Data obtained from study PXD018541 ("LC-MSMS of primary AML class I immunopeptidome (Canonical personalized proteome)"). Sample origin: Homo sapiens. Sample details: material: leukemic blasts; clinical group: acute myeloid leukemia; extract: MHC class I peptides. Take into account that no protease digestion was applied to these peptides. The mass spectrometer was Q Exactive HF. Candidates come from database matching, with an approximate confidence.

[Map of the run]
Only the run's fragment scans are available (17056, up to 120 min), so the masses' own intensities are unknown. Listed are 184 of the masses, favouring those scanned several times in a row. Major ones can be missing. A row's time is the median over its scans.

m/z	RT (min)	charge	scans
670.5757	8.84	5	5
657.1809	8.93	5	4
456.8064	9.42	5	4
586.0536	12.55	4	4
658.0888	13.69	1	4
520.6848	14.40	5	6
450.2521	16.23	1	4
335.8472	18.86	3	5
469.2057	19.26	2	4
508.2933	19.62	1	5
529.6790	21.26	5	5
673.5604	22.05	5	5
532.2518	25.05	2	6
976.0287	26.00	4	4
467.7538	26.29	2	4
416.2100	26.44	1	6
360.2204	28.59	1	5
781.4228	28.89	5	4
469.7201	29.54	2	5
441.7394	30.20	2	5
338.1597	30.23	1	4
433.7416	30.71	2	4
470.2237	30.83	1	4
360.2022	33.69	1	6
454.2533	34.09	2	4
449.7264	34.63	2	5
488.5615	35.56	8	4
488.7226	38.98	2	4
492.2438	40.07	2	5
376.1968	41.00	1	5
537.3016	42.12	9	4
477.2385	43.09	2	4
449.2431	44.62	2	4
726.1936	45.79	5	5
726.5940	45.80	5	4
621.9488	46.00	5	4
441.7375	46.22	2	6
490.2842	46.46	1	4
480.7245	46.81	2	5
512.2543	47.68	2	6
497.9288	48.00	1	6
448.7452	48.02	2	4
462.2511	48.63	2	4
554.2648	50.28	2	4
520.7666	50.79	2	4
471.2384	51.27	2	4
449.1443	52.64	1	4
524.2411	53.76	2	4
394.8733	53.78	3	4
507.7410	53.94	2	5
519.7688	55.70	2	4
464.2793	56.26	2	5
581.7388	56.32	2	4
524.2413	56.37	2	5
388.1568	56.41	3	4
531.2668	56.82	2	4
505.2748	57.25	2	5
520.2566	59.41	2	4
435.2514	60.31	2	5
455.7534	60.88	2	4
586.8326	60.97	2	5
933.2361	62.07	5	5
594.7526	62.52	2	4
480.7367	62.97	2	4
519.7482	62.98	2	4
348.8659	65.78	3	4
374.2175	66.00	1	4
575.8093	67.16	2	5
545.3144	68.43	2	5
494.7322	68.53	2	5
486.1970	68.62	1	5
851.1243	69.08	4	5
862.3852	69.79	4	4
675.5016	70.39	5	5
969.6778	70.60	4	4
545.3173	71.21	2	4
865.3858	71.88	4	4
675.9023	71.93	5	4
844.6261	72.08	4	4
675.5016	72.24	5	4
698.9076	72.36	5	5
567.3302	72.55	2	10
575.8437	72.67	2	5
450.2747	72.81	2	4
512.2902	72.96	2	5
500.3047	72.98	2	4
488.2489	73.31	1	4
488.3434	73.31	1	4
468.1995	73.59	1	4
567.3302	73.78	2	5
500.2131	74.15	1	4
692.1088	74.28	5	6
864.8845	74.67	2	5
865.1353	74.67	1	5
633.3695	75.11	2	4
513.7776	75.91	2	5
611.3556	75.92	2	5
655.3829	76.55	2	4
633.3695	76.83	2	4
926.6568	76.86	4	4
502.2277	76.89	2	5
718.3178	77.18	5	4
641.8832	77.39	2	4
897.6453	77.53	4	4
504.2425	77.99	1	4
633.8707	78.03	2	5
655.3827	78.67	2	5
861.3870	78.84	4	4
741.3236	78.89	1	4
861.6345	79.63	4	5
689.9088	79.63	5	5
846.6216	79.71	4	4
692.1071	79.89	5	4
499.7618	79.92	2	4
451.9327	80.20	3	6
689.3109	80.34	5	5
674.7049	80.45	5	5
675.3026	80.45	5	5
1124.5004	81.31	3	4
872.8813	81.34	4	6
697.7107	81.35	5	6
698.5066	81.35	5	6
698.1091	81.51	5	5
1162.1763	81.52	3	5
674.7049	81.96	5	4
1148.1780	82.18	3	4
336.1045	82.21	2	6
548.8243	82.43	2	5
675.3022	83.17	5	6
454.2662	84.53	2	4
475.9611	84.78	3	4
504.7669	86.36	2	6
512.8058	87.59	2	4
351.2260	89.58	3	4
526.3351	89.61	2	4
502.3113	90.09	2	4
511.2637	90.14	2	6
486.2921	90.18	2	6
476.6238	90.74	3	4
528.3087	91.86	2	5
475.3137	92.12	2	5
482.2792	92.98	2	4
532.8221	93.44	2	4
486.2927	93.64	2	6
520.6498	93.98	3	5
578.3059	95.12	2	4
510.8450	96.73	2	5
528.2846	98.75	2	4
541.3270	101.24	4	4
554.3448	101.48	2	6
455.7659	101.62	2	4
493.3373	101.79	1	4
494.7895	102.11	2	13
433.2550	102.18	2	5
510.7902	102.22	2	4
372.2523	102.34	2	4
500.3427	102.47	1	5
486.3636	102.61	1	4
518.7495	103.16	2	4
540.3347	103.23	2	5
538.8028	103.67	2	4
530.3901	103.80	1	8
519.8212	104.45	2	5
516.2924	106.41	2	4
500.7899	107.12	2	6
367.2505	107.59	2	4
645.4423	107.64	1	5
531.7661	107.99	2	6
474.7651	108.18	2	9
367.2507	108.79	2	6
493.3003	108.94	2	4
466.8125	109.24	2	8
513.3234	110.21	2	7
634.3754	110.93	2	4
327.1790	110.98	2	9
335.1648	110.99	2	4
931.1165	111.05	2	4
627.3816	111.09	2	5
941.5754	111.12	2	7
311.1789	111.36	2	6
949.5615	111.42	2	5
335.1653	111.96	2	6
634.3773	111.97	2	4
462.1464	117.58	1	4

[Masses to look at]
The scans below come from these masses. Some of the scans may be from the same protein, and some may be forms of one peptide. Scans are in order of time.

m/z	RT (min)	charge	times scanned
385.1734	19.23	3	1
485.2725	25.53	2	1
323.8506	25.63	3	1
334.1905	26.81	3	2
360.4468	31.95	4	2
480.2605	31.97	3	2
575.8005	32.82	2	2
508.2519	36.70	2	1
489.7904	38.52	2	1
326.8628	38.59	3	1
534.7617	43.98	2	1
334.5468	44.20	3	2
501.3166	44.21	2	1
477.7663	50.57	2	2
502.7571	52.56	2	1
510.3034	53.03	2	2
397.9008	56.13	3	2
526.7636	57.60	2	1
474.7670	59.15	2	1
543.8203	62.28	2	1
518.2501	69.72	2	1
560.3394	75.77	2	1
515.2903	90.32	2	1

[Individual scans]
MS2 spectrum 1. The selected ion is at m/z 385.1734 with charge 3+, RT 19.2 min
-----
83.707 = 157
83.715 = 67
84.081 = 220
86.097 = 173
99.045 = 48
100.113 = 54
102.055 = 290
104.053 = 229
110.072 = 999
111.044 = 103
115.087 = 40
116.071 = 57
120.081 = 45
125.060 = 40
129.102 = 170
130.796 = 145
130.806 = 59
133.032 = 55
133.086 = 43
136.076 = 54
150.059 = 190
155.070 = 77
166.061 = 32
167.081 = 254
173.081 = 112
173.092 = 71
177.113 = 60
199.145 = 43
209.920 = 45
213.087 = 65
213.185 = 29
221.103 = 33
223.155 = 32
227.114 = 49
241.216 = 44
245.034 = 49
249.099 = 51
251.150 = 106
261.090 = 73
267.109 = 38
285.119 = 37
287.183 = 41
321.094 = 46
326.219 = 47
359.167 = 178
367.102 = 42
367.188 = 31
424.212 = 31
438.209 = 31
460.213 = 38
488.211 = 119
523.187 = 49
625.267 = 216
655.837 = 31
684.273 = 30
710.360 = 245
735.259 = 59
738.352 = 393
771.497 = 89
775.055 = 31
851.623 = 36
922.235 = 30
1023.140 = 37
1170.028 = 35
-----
Leading candidate: SRDEHLHEM (confident, 99%)
Protein: NBAS subunit of NRZ tethering complex (NBAS, A2RRP1)
Ion assignments: 110.072 (immonium H), 738.352 (b6), 102.055 (immonium E), 710.360 (a6), 104.053 (immonium M), 625.267 (b5), 150.059 (y1), 359.167 (b3), 86.097 (immonium L/I), 488.211 (b4), 251.150 (int(HL)), 261.090 (y2-H2O), 249.099 (int(EH-H2O)), 227.114 (b2-NH3), 267.109 (int(EH)), 460.213 (a4), 223.155 (int(HL-CO)), 438.209 (b7++)

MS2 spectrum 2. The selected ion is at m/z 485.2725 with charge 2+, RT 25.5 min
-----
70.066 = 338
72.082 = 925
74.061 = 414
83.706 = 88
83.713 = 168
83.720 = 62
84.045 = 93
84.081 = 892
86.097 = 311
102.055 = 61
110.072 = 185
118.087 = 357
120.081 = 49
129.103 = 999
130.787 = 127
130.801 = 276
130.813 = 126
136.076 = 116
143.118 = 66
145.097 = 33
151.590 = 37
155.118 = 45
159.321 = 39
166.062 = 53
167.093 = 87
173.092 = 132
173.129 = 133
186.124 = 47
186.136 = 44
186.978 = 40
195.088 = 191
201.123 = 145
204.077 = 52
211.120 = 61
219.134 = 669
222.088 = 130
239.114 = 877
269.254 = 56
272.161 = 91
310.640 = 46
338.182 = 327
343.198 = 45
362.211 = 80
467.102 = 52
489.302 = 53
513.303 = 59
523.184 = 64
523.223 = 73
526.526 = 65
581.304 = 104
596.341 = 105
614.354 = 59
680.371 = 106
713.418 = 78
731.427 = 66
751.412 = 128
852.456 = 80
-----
Leading candidate: THVKDVATV (confident, 99%)
Protein: Methionine adenosyltransferase 2 subunit beta (MAT2B, Q9NZL9)
Ion assignments: 72.082 (immonium V), 84.081 (immonium K-NH3), 239.114 (b2), 219.134 (y2), 74.061 (a1), 118.087 (y1), 338.182 (b3), 110.072 (immonium H), 201.123 (y2-H2O), 173.092 (int(AT)), 751.412 (b7), 680.371 (b6), 581.304 (b5), 272.161 (y3-H2O), 852.456 (b8), 713.418 (y7-H2O), 731.427 (y7), 211.120 (a2), 614.354 (y6-H2O), 343.198 (int(VKD)), 145.097 (int(AT-CO))

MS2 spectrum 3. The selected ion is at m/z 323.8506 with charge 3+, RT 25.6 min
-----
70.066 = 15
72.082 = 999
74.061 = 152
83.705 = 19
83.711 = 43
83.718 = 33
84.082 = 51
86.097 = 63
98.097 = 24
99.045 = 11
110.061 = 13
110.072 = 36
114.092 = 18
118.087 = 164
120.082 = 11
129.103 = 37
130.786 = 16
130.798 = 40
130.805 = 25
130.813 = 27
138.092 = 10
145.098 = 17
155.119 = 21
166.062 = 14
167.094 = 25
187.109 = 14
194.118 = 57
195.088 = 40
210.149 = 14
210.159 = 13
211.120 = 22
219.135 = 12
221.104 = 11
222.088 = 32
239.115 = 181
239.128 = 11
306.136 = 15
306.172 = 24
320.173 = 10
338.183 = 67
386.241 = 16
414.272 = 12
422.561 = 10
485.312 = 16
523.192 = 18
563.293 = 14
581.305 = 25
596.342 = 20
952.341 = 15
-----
The same neutral mass as scan 2, in a different charge state and at about the same time. Shared peaks include that scan's b2, b3, b5, y1 and y2.
Leading candidate: THVKDVATV (confident, 99%)
Protein: Methionine adenosyltransferase 2 subunit beta (MAT2B, Q9NZL9)
Ion assignments: 72.082 (immonium V), 239.115 (b2), 118.087 (y1), 74.061 (a1), 338.183 (b3), 84.082 (immonium K-NH3), 110.072 (immonium H), 581.305 (b5), 211.120 (a2), 563.293 (b5-H2O), 219.135 (y2), 221.104 (b2-H2O), 320.173 (b3-H2O)

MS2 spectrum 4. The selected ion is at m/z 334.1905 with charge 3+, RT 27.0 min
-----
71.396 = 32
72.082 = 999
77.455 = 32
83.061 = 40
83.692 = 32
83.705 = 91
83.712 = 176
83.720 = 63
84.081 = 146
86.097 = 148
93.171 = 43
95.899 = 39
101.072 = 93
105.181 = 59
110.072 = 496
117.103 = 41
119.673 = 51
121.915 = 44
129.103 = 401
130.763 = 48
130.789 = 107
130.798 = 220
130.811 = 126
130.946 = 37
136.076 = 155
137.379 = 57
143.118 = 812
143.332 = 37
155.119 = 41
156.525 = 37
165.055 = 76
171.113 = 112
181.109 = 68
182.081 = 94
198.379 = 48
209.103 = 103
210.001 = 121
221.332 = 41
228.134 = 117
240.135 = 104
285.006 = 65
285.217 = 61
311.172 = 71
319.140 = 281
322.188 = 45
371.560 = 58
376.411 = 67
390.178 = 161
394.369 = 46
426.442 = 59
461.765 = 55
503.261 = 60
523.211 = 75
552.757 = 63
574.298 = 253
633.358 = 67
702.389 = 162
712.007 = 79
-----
Leading candidate: AVQKAIAHY (confident, 99%)
Protein: Guanylate-binding protein 5 (GBP5, Q96PP8) (or a close relative)
Ion assignments: 72.082 (immonium V), 143.118 (a2), 110.072 (immonium H), 319.140 (y2), 574.298 (y5), 702.389 (y6), 390.178 (y3), 136.076 (immonium Y), 86.097 (immonium L/I), 84.081 (immonium K-NH3), 228.134 (int(VQ)), 171.113 (b2), 209.103 (int(AH)), 182.081 (y1), 101.072 (immonium Q), 181.109 (int(AH-CO)), 503.261 (y4), 322.188 (int(IAH))

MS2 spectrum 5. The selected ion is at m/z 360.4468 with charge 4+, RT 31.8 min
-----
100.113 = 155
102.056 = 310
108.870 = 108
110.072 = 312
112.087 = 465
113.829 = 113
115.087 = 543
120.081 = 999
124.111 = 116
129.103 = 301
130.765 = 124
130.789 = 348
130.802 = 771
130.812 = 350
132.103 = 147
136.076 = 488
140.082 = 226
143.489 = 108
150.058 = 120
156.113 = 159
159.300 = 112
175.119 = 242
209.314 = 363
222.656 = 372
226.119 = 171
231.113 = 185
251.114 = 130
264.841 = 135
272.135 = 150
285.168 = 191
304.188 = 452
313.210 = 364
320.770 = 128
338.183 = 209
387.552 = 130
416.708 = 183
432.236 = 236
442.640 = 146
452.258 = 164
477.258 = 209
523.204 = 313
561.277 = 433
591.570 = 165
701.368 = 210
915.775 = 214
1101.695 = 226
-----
Leading candidate: RQFERDLRRY (confident, 99%)
Protein: DNA nucleotidylexotransferase (DNTT, P04053)
Ion assignments: 120.081 (immonium F), 136.076 (immonium Y), 112.087 (immonium R-NH3), 304.188 (y4++), 561.277 (b4), 102.056 (immonium E), 432.236 (b3), 338.183 (y2), 477.258 (y3-NH3), 285.168 (b2), 416.708 (b6++), 272.135 (b4-H2O++)

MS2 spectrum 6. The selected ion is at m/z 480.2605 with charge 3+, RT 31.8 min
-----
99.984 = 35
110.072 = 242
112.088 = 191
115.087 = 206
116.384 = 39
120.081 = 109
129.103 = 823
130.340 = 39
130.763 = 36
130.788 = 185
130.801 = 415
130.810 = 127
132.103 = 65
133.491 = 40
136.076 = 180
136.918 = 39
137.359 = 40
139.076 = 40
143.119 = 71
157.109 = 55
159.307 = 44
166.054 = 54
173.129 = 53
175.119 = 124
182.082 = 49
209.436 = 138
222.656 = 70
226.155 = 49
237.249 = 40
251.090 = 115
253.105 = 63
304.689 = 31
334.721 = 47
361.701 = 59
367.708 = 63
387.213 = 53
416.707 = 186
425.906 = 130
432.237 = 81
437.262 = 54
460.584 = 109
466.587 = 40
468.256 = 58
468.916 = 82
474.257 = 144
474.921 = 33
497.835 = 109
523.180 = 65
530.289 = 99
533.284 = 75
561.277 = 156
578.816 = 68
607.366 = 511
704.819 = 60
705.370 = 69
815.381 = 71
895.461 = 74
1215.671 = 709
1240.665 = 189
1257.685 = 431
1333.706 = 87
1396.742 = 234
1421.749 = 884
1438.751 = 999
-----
Same neutral mass as scan 5, in a different charge state and at about the same time. Recurring here: scan 5's b3, b4 and b6++.
Leading candidate: RQFERDLRRY (confident, 99%)
Protein: DNA nucleotidylexotransferase (DNTT, P04053)
Ion assignments: 607.366 (y4), 1257.685 (b9), 112.088 (immonium R-NH3), 1240.665 (b9-NH3), 416.707 (b6++), 136.076 (immonium Y), 561.277 (b4), 474.257 (prec-H2O+++), 120.081 (immonium F), 432.237 (b3), 533.284 (a4), 815.381 (b6-NH3), 705.370 (y5-NH3), 361.701 (y5++), 182.082 (y1)

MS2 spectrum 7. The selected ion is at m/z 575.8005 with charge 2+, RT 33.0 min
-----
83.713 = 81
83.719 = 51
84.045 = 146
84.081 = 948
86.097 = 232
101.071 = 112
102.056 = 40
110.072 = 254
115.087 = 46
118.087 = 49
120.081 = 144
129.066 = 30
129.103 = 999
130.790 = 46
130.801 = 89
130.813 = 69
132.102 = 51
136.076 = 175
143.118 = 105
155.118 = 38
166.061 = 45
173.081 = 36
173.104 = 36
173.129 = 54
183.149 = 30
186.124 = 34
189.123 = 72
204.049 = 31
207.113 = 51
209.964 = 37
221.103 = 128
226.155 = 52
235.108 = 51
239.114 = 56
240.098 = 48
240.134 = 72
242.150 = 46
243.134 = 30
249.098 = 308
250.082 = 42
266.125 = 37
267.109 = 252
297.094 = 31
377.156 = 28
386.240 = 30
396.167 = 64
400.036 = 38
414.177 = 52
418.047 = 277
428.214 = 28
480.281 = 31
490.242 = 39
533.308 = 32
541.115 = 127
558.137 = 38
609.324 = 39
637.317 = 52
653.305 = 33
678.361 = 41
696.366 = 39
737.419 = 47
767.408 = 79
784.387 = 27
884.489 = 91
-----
Leading candidate: EHFKEKYAV (confident, 99%)
Protein: Xaa-Pro dipeptidase (PEPD, P12955)
Ion assignments: 84.081 (immonium K-NH3), 249.098 (b2-H2O), 110.072 (immonium H), 267.109 (b2), 136.076 (immonium Y), 84.045 (immonium E-H2O), 120.081 (immonium F), 884.489 (y7), 189.123 (y2), 396.167 (b3-H2O), 239.114 (a2), 414.177 (b3), 118.087 (y1), 737.419 (y6), 102.056 (a1), 609.324 (y5), 653.305 (b5-H2O), 533.308 (int(FKEK)), 480.281 (y4), 386.240 (int(KEK))

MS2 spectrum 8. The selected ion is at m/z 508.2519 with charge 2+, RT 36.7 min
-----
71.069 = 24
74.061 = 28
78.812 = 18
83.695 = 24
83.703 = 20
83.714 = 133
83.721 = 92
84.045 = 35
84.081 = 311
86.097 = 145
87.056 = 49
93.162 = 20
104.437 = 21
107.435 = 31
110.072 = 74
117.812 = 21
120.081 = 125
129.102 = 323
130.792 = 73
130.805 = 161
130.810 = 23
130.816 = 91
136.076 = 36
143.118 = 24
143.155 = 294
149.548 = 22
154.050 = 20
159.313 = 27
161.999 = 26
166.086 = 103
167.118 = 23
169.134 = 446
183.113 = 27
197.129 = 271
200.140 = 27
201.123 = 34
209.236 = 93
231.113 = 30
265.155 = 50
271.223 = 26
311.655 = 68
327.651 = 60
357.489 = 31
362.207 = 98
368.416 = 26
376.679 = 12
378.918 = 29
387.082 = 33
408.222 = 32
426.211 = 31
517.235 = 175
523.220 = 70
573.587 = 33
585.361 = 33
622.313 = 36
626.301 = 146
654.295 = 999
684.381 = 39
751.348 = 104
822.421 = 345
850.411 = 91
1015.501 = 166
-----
Leading candidate: SSARDHPVF (confident, 98%)
Protein: Transcription elongation factor SPT6 (SUPT6H, Q7KZ85)
Ion assignments: 654.295 (b6), 822.421 (a8), 517.235 (b5), 1015.501 (prec), 626.301 (a6), 120.081 (immonium F), 751.348 (b7), 166.086 (y1), 362.207 (y3), 850.411 (b8), 110.072 (immonium H), 327.651 (b6++), 265.155 (y2)

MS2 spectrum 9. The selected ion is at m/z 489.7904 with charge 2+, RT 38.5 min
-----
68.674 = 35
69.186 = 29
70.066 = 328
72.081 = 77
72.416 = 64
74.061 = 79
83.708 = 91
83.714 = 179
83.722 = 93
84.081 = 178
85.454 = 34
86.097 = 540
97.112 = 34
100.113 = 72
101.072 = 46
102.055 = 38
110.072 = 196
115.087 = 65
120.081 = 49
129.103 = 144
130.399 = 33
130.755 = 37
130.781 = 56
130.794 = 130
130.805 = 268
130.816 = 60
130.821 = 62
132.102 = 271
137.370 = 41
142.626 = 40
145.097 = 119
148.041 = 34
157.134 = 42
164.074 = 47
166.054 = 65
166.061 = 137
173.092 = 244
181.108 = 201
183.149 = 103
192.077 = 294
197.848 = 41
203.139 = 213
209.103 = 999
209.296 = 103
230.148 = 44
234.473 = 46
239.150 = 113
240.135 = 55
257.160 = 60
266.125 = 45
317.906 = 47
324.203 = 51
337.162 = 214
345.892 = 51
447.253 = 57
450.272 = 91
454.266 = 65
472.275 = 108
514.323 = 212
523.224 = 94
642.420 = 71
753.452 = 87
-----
Leading candidate: AHQKPITAL (confident, 99%)
Protein: Sterol regulatory element-binding protein cleavage-activating protein (SCAP, Q12770)
Ion assignments: 209.103 (b2), 86.097 (immonium L/I), 70.066 (immonium P), 132.102 (y1), 173.092 (int(TA)), 337.162 (b3), 203.139 (y2), 514.323 (y5), 181.108 (a2), 110.072 (immonium H), 84.081 (immonium K-NH3), 145.097 (int(TA-CO)), 753.452 (y7-NH3), 74.061 (immonium T), 642.420 (y6), 257.160 (int(QK)), 101.072 (immonium Q), 266.125 (int(HQ))

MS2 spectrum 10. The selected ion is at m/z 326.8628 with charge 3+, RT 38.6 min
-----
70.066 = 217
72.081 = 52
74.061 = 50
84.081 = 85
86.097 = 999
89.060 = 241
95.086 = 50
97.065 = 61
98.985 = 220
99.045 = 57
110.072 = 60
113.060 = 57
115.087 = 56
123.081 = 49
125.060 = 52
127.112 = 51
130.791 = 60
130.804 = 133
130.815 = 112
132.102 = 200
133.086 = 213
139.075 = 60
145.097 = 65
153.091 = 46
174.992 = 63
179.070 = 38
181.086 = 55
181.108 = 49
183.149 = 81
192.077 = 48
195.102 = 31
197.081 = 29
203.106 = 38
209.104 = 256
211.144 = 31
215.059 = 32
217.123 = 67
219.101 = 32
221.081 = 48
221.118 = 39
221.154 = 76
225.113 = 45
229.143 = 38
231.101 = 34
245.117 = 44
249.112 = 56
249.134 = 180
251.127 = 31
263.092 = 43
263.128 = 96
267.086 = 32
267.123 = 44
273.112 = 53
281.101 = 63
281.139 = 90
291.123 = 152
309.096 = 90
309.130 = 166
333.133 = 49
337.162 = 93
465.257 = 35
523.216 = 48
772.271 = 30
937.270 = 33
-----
The same neutral mass as scan 9, in a different charge state and at about the same time. Recurring here: that scan's b2, b3 and y1.
Leading candidate: AHQKPITAL (confident, 98%)
Protein: Sterol regulatory element-binding protein cleavage-activating protein (SCAP, Q12770)
Ion assignments: 86.097 (immonium L/I), 209.104 (b2), 70.066 (immonium P), 132.102 (y1), 337.162 (b3), 84.081 (immonium K-NH3), 110.072 (immonium H), 74.061 (immonium T), 181.108 (a2), 465.257 (b4)

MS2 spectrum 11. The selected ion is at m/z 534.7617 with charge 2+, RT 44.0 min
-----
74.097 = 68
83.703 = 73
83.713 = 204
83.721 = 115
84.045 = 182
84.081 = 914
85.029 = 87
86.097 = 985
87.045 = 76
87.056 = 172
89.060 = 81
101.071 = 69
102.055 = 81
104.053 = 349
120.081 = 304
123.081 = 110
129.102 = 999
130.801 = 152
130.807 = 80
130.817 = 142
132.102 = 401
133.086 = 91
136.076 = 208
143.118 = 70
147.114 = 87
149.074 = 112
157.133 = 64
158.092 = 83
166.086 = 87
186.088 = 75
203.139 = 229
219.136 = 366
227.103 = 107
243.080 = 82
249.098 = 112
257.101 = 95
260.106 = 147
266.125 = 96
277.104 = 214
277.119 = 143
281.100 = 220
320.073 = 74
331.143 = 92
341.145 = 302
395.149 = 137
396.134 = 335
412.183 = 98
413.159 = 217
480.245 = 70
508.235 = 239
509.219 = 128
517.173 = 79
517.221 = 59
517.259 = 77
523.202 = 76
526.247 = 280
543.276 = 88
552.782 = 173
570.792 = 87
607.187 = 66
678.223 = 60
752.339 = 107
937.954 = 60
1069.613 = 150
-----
Leading candidate: QHM[Oxidation]IPENAL (confident, 99%)
Protein: Nuclear receptor-binding protein (NRBP1, Q9UHY1)
Ion assignments: 86.097 (immonium L/I), 132.102 (y1), 104.053 (immonium M), 396.134 (b3-NH3), 341.145 (int(PEN)), 526.247 (b4), 508.235 (b4-H2O), 203.139 (y2), 413.159 (b3), 84.045 (immonium E-H2O), 87.056 (immonium N), 395.149 (b3-H2O), 509.219 (b4-NH3), 249.098 (b2-NH3), 752.339 (b6), 412.183 (int(PENA)), 266.125 (b2), 543.276 (y5), 102.055 (immonium E), 101.071 (a1)

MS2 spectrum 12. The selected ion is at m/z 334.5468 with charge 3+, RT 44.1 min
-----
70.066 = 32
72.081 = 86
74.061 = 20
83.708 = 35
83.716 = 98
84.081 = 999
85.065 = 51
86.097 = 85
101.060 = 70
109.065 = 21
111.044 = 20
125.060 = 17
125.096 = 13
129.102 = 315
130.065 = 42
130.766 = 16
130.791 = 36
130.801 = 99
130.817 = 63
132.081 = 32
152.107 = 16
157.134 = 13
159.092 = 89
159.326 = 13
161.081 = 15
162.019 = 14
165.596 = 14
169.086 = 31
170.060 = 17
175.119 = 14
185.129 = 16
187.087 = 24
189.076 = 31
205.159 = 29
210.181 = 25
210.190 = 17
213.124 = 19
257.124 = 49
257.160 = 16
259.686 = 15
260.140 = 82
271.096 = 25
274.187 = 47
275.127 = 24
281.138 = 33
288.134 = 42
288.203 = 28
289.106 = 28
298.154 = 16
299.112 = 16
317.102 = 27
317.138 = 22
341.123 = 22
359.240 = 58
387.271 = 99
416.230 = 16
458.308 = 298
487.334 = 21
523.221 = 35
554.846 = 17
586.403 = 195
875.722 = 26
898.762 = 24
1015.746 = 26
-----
Leading candidate: KTWKAIRV (confident, 99%)
Protein: DNA nucleotidylexotransferase (DNTT, P04053)
Ion assignments: 84.081 (immonium K-NH3), 458.308 (y4), 586.403 (y5), 387.271 (y3), 159.092 (immonium W), 72.081 (immonium V), 86.097 (immonium L/I), 274.187 (y2), 74.061 (immonium T), 213.124 (b2-NH3), 257.160 (y2-NH3), 416.230 (b3)

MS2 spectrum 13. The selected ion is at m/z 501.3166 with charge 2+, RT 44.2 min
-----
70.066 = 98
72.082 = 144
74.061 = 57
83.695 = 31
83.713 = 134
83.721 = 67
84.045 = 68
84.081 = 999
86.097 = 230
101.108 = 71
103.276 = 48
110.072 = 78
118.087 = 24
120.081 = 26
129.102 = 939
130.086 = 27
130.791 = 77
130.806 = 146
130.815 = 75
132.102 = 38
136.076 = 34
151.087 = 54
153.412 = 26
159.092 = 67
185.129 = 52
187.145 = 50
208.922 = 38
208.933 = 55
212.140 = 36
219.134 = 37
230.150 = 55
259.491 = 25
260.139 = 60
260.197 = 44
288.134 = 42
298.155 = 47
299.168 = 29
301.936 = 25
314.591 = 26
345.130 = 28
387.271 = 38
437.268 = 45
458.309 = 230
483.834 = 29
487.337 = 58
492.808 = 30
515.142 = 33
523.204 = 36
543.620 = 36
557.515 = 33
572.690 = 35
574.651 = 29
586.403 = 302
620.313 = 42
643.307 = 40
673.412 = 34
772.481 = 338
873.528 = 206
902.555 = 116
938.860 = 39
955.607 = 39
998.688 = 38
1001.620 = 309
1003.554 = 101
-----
Same neutral mass as scan 12, in a different charge state and at about the same time. Recurring here: that scan's y3, y4 and y5.
Leading candidate: KTWKAIRV (confident, 99%)
Protein: DNA nucleotidylexotransferase (DNTT, P04053)
Ion assignments: 84.081 (immonium K-NH3), 772.481 (y6), 1001.620 (prec), 586.403 (y5), 458.309 (y4), 86.097 (immonium L/I), 873.528 (y7), 72.082 (immonium V), 101.108 (a1), 159.092 (immonium W), 74.061 (immonium T), 230.150 (b2), 437.268 (y7++), 387.271 (y3), 212.140 (b2-H2O), 118.087 (y1)

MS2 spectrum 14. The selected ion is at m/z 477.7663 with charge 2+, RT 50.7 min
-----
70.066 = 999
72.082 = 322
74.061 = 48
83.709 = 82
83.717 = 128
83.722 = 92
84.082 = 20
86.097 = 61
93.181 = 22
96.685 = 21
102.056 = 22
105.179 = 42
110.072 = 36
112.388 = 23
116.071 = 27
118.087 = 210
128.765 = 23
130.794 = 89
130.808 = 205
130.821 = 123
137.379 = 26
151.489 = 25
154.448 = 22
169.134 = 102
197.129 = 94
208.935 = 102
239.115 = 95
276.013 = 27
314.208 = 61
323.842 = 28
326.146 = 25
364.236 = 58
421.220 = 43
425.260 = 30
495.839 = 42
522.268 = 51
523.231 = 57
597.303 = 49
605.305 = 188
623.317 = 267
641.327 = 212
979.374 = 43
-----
Leading candidate: THSLTTPVV (confident, 99%)
Protein: Myocyte-specific enhancer factor 2D (MEF2D, Q14814)
Ion assignments: 70.066 (immonium P), 72.082 (immonium V), 623.317 (b6-H2O), 641.327 (b6), 118.087 (y1), 169.134 (int(PV-CO)), 239.115 (b2), 197.129 (int(PV)), 314.208 (y3), 86.097 (immonium L/I), 522.268 (b5-H2O), 74.061 (a1), 421.220 (b4-H2O), 110.072 (immonium H), 326.146 (b3)

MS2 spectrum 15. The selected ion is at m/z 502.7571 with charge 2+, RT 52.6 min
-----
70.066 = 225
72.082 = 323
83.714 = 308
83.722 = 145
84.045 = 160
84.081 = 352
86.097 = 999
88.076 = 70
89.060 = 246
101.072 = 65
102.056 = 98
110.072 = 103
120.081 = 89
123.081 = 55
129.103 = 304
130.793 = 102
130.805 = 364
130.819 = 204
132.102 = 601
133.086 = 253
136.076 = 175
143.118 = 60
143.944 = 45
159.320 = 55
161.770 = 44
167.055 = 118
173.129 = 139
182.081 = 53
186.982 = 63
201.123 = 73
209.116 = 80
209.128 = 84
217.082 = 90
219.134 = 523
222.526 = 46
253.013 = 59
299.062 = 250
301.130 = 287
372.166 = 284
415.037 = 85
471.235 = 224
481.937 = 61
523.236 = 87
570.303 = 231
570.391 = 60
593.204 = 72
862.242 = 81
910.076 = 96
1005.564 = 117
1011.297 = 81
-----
Leading candidate: YHAVVSESL (confident, 99%)
Protein: Protocadherin-16 (DCHS1, Q96JQ0)
Ion assignments: 86.097 (immonium L/I), 132.102 (y1), 219.134 (y2), 72.082 (immonium V), 301.130 (b2), 372.166 (b3), 570.303 (b5), 471.235 (b4), 136.076 (immonium Y), 84.045 (immonium E-H2O), 110.072 (immonium H), 102.056 (immonium E), 217.082 (int(SE)), 201.123 (y2-H2O)

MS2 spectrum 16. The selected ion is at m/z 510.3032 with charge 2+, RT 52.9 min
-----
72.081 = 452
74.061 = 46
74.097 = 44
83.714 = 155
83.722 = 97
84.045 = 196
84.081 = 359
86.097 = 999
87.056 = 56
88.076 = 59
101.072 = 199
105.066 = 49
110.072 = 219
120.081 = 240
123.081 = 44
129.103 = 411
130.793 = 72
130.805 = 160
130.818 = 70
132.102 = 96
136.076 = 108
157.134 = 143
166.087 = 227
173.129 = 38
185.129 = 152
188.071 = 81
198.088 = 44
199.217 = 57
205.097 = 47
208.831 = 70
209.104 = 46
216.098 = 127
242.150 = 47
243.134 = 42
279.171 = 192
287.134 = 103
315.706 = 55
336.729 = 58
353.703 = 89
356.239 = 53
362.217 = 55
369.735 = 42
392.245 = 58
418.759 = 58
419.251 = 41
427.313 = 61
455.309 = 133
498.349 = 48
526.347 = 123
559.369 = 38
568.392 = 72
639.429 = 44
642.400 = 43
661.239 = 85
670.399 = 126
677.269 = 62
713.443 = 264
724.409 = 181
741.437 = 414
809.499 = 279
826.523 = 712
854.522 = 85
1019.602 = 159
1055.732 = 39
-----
Leading candidate: RAKVSQALF (confident, 99%)
Protein: DNA-binding protein SATB1 (SATB1, Q01826) (or a close relative)
Ion assignments: 86.097 (immonium L/I), 826.523 (a8), 72.081 (immonium V), 741.437 (b7), 84.081 (immonium K-NH3), 713.443 (a7), 120.081 (immonium F), 166.087 (y1), 101.072 (immonium Q), 84.045 (immonium Q-NH3), 279.171 (y2), 724.409 (b7-NH3), 1019.602 (prec), 455.309 (b4), 670.399 (b6), 287.134 (int(SQA)), 854.522 (b8), 427.313 (a4), 418.759 (b8-H2O++), 362.217 (b7-H2O++), 356.239 (b3), 642.400 (a6), 419.251 (b8-NH3++)

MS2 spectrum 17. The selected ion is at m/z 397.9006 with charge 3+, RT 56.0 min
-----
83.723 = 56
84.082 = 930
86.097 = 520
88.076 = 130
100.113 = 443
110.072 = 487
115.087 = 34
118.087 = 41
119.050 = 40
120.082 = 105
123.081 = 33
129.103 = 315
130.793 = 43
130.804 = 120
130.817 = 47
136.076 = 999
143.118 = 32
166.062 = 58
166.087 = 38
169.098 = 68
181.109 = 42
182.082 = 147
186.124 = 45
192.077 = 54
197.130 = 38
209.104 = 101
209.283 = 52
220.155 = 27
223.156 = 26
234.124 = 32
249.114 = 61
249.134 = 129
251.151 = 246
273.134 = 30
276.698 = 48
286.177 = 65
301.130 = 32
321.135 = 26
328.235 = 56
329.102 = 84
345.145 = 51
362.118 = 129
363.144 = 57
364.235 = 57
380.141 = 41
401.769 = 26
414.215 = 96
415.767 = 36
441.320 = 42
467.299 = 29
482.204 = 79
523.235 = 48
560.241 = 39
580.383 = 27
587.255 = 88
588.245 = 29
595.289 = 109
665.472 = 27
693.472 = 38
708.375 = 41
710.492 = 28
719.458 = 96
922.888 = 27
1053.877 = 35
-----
Leading candidate: KGKGLILHYY (confident, 99%)
Protein: Guanylate cyclase soluble subunit beta-1 (GUCY1B1, Q02153)
Ion assignments: 136.076 (immonium Y), 84.082 (immonium K-NH3), 86.097 (immonium L/I), 110.072 (immonium H), 182.082 (y1), 595.289 (y4), 414.215 (int(LHY)), 482.204 (y3), 169.098 (b2-NH3), 364.235 (int(ILH)), 345.145 (y2), 186.124 (b2), 708.375 (y5), 693.472 (b7-NH3), 415.767 (b8-NH3++), 467.299 (b5-NH3), 710.492 (b7), 580.383 (b6-NH3)

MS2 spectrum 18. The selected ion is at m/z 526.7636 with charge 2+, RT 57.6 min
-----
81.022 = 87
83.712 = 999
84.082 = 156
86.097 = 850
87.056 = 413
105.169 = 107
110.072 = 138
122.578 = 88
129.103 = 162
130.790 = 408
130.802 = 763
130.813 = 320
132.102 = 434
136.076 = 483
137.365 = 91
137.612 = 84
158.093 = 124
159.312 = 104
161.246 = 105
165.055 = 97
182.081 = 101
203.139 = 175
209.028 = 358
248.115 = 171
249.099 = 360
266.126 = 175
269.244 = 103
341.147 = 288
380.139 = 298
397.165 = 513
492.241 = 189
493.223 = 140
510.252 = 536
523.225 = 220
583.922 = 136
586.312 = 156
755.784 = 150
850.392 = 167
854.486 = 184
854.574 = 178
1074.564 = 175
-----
Compared with scan 11, this peptide measures about 16.00 Da lighter. Recurring here: that scan's b2, y1 and y2. Shifted by that mass: scan 11's b3 to 397.165, b4 to 510.252.
Leading candidate: QHMIPENAL (confident, 99%)
Protein: Nuclear receptor-binding protein (NRBP1, Q9UHY1)
Ion assignments: 86.097 (immonium L/I), 510.252 (b4), 397.165 (b3), 132.102 (y1), 87.056 (immonium N), 249.099 (b2-NH3), 380.139 (b3-NH3), 341.147 (int(PEN)), 492.241 (b4-H2O), 203.139 (y2), 266.126 (b2), 248.115 (b2-H2O), 850.392 (b7), 493.223 (b4-NH3), 110.072 (immonium H)

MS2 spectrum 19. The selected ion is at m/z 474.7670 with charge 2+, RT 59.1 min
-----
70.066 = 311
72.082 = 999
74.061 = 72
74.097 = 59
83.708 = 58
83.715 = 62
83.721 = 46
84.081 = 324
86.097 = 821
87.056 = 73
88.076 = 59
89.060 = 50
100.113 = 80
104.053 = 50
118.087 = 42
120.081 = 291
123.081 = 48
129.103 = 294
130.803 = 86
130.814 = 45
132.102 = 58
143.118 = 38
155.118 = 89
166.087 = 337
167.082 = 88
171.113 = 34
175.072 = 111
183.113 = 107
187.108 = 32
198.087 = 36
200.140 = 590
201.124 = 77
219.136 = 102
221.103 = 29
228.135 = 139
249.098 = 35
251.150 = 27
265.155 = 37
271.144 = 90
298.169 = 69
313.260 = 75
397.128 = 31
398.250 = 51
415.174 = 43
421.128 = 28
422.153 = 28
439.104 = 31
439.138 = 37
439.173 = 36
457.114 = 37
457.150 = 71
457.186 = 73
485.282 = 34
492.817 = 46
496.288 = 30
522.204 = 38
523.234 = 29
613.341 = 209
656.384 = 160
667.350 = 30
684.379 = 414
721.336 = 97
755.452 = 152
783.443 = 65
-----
Leading candidate: RAGISQAVF (fairly confident, 85%); or another sequence or form (doubtful, 15%)
Protein: DNA-binding protein SATB1 (SATB1, Q01826)
Ion assignments: 72.082 (immonium V), 86.097 (immonium L/I), 684.379 (b7), 166.087 (y1), 120.081 (immonium F), 613.341 (b6), 656.384 (a7), 755.452 (a8), 183.113 (int(IS-H2O)), 201.124 (int(IS)), 298.169 (b6-H2O++), 783.443 (b8), 398.250 (b4), 143.118 (int(GI-CO)), 265.155 (y2), 171.113 (int(GI)), 485.282 (b5), 667.350 (b7-NH3)

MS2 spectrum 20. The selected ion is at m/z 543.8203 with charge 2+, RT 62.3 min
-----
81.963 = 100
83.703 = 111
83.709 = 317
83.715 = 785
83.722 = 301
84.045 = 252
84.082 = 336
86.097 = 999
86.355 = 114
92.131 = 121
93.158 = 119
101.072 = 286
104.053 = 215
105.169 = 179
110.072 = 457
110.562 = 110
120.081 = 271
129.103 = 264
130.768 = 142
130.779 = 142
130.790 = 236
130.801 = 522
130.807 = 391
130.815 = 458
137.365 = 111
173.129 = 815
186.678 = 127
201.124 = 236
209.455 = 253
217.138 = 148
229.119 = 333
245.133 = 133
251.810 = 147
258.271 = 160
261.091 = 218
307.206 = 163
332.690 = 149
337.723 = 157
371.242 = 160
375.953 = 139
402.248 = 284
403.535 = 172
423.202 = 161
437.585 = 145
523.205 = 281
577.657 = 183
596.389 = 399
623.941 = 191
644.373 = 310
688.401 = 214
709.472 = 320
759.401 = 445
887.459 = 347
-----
Leading candidate: not identified

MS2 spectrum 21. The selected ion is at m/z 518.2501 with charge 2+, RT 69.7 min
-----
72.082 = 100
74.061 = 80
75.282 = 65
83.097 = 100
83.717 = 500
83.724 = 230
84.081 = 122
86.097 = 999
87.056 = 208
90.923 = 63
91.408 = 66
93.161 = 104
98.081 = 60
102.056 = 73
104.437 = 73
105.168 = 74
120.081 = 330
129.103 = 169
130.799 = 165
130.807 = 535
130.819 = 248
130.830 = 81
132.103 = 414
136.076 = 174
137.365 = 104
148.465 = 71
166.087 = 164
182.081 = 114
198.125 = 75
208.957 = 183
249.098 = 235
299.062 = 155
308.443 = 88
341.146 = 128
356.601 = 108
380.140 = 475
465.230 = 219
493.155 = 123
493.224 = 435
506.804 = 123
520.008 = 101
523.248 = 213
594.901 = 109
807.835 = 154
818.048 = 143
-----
Relative to scan 18, the neutral mass is about 17.03 Da lighter. The peaks in common include scan 18's y1. Moved by the same mass: that scan's b2 to 249.098, b3 to 380.140, b4 to 493.224.
Leading candidate: [Gln->pyro-Glu]-QHMIPENAL (confident, 98%)
Protein: Nuclear receptor-binding protein (NRBP1, Q9UHY1)
Ion assignments: 86.097 (immonium L/I), 380.140 (b3), 493.224 (b4), 132.103 (y1), 249.098 (b2), 465.230 (a4), 87.056 (immonium N), 341.146 (int(PEN)), 102.056 (immonium E)

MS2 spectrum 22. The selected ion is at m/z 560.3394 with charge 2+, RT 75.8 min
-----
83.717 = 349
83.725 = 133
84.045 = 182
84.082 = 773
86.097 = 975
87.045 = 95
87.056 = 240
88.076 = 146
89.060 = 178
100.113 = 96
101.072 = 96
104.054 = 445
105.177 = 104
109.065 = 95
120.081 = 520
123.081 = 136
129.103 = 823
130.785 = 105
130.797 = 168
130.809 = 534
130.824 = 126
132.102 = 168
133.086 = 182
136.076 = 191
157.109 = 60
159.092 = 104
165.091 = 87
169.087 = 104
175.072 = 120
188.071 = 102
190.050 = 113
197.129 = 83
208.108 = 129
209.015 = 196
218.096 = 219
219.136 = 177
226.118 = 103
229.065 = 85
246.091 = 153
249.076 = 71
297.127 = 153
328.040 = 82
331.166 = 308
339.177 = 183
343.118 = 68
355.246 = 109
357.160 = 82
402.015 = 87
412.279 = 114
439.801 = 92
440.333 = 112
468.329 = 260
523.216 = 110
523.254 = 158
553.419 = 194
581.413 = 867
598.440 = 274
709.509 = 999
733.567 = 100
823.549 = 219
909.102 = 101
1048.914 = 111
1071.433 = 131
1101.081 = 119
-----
Leading candidate: RVVIIKNMF (confident, 99%)
Protein: 17S U2 SnRNP complex component HTATSF1 (HTATSF1, O43719)
Ion assignments: 709.509 (b6), 86.097 (immonium L/I), 581.413 (b5), 84.082 (immonium K-NH3), 120.081 (immonium F), 104.054 (immonium M), 468.329 (b4), 87.056 (immonium N), 823.549 (b7), 553.419 (a5), 297.127 (y2), 412.279 (b7++), 440.333 (a4), 355.246 (b3)

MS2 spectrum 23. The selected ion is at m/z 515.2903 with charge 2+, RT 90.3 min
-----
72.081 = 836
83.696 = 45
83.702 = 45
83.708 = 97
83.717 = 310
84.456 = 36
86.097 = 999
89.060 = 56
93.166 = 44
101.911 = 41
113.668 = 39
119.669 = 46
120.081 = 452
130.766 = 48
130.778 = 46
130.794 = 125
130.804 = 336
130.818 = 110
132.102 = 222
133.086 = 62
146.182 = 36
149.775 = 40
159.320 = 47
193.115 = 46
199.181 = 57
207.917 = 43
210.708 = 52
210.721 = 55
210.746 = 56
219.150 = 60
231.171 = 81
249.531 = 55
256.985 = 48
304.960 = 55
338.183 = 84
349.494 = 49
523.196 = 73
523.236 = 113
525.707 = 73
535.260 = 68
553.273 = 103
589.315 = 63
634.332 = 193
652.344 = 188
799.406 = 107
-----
Leading candidate: SHINTVFVL (confident, 99%)
Protein: Guanylate cyclase soluble subunit beta-1 (GUCY1B1, Q02153)
Ion assignments: 86.097 (immonium L/I), 72.081 (immonium V), 120.081 (immonium F), 132.102 (y1), 634.332 (b6-H2O), 652.344 (b6), 799.406 (b7), 553.273 (b5), 338.183 (b3), 231.171 (y2), 535.260 (b5-H2O)

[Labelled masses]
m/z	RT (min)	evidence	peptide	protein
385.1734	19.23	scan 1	SRDEHLHEM	NBAS
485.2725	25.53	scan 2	THVKDVATV	MAT2B
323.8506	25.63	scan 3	THVKDVATV	MAT2B
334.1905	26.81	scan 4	AVQKAIAHY	GBP5 (or a close relative)
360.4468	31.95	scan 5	RQFERDLRRY	DNTT
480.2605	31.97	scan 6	RQFERDLRRY	DNTT
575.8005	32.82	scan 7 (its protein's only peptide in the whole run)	EHFKEKYAV	PEPD (rests on one peptide)
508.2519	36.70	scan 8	SSARDHPVF	SUPT6H
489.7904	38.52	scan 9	AHQKPITAL	SCAP
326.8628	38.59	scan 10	AHQKPITAL	SCAP
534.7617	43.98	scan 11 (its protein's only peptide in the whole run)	QHM[Oxidation]IPENAL	NRBP1 (rests on one peptide)
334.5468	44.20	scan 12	KTWKAIRV	DNTT
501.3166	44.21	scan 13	KTWKAIRV	DNTT
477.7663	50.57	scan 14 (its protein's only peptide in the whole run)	THSLTTPVV	MEF2D (rests on one peptide)
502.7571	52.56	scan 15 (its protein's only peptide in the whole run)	YHAVVSESL	DCHS1 (rests on one peptide)
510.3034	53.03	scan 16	RAKVSQALF	SATB1 (or a close relative)
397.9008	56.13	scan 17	KGKGLILHYY	GUCY1B1
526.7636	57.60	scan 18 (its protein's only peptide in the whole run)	QHMIPENAL	NRBP1 (rests on one peptide)
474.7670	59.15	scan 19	RAGISQAVF	SATB1
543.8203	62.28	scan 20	unlabelled	-
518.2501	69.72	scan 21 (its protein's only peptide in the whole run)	[Gln->pyro-Glu]-QHMIPENAL	NRBP1 (rests on one peptide)
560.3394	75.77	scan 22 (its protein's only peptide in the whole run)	RVVIIKNMF	HTATSF1 (rests on one peptide)
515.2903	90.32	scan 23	SHINTVFVL	GUCY1B1

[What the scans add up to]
- Scans 5, 6, 12 and 13: 2 peptides of DNA nucleotidylexotransferase (DNTT, P04053). These scans cover residues 425-432 and 453-462 of its 509 residues.
- Scans 16 and 19: 2 peptides of DNA-binding protein SATB1 (SATB1, Q01826). These scans cover residues 385-393 and 508-516 of its 763 residues. 1 of the peptides could also come from a close relative.
- Scans 17 and 23: 2 peptides of Guanylate cyclase soluble subunit beta-1 (GUCY1B1, Q02153). These scans cover residues 127-136 and 270-278 of its 619 residues.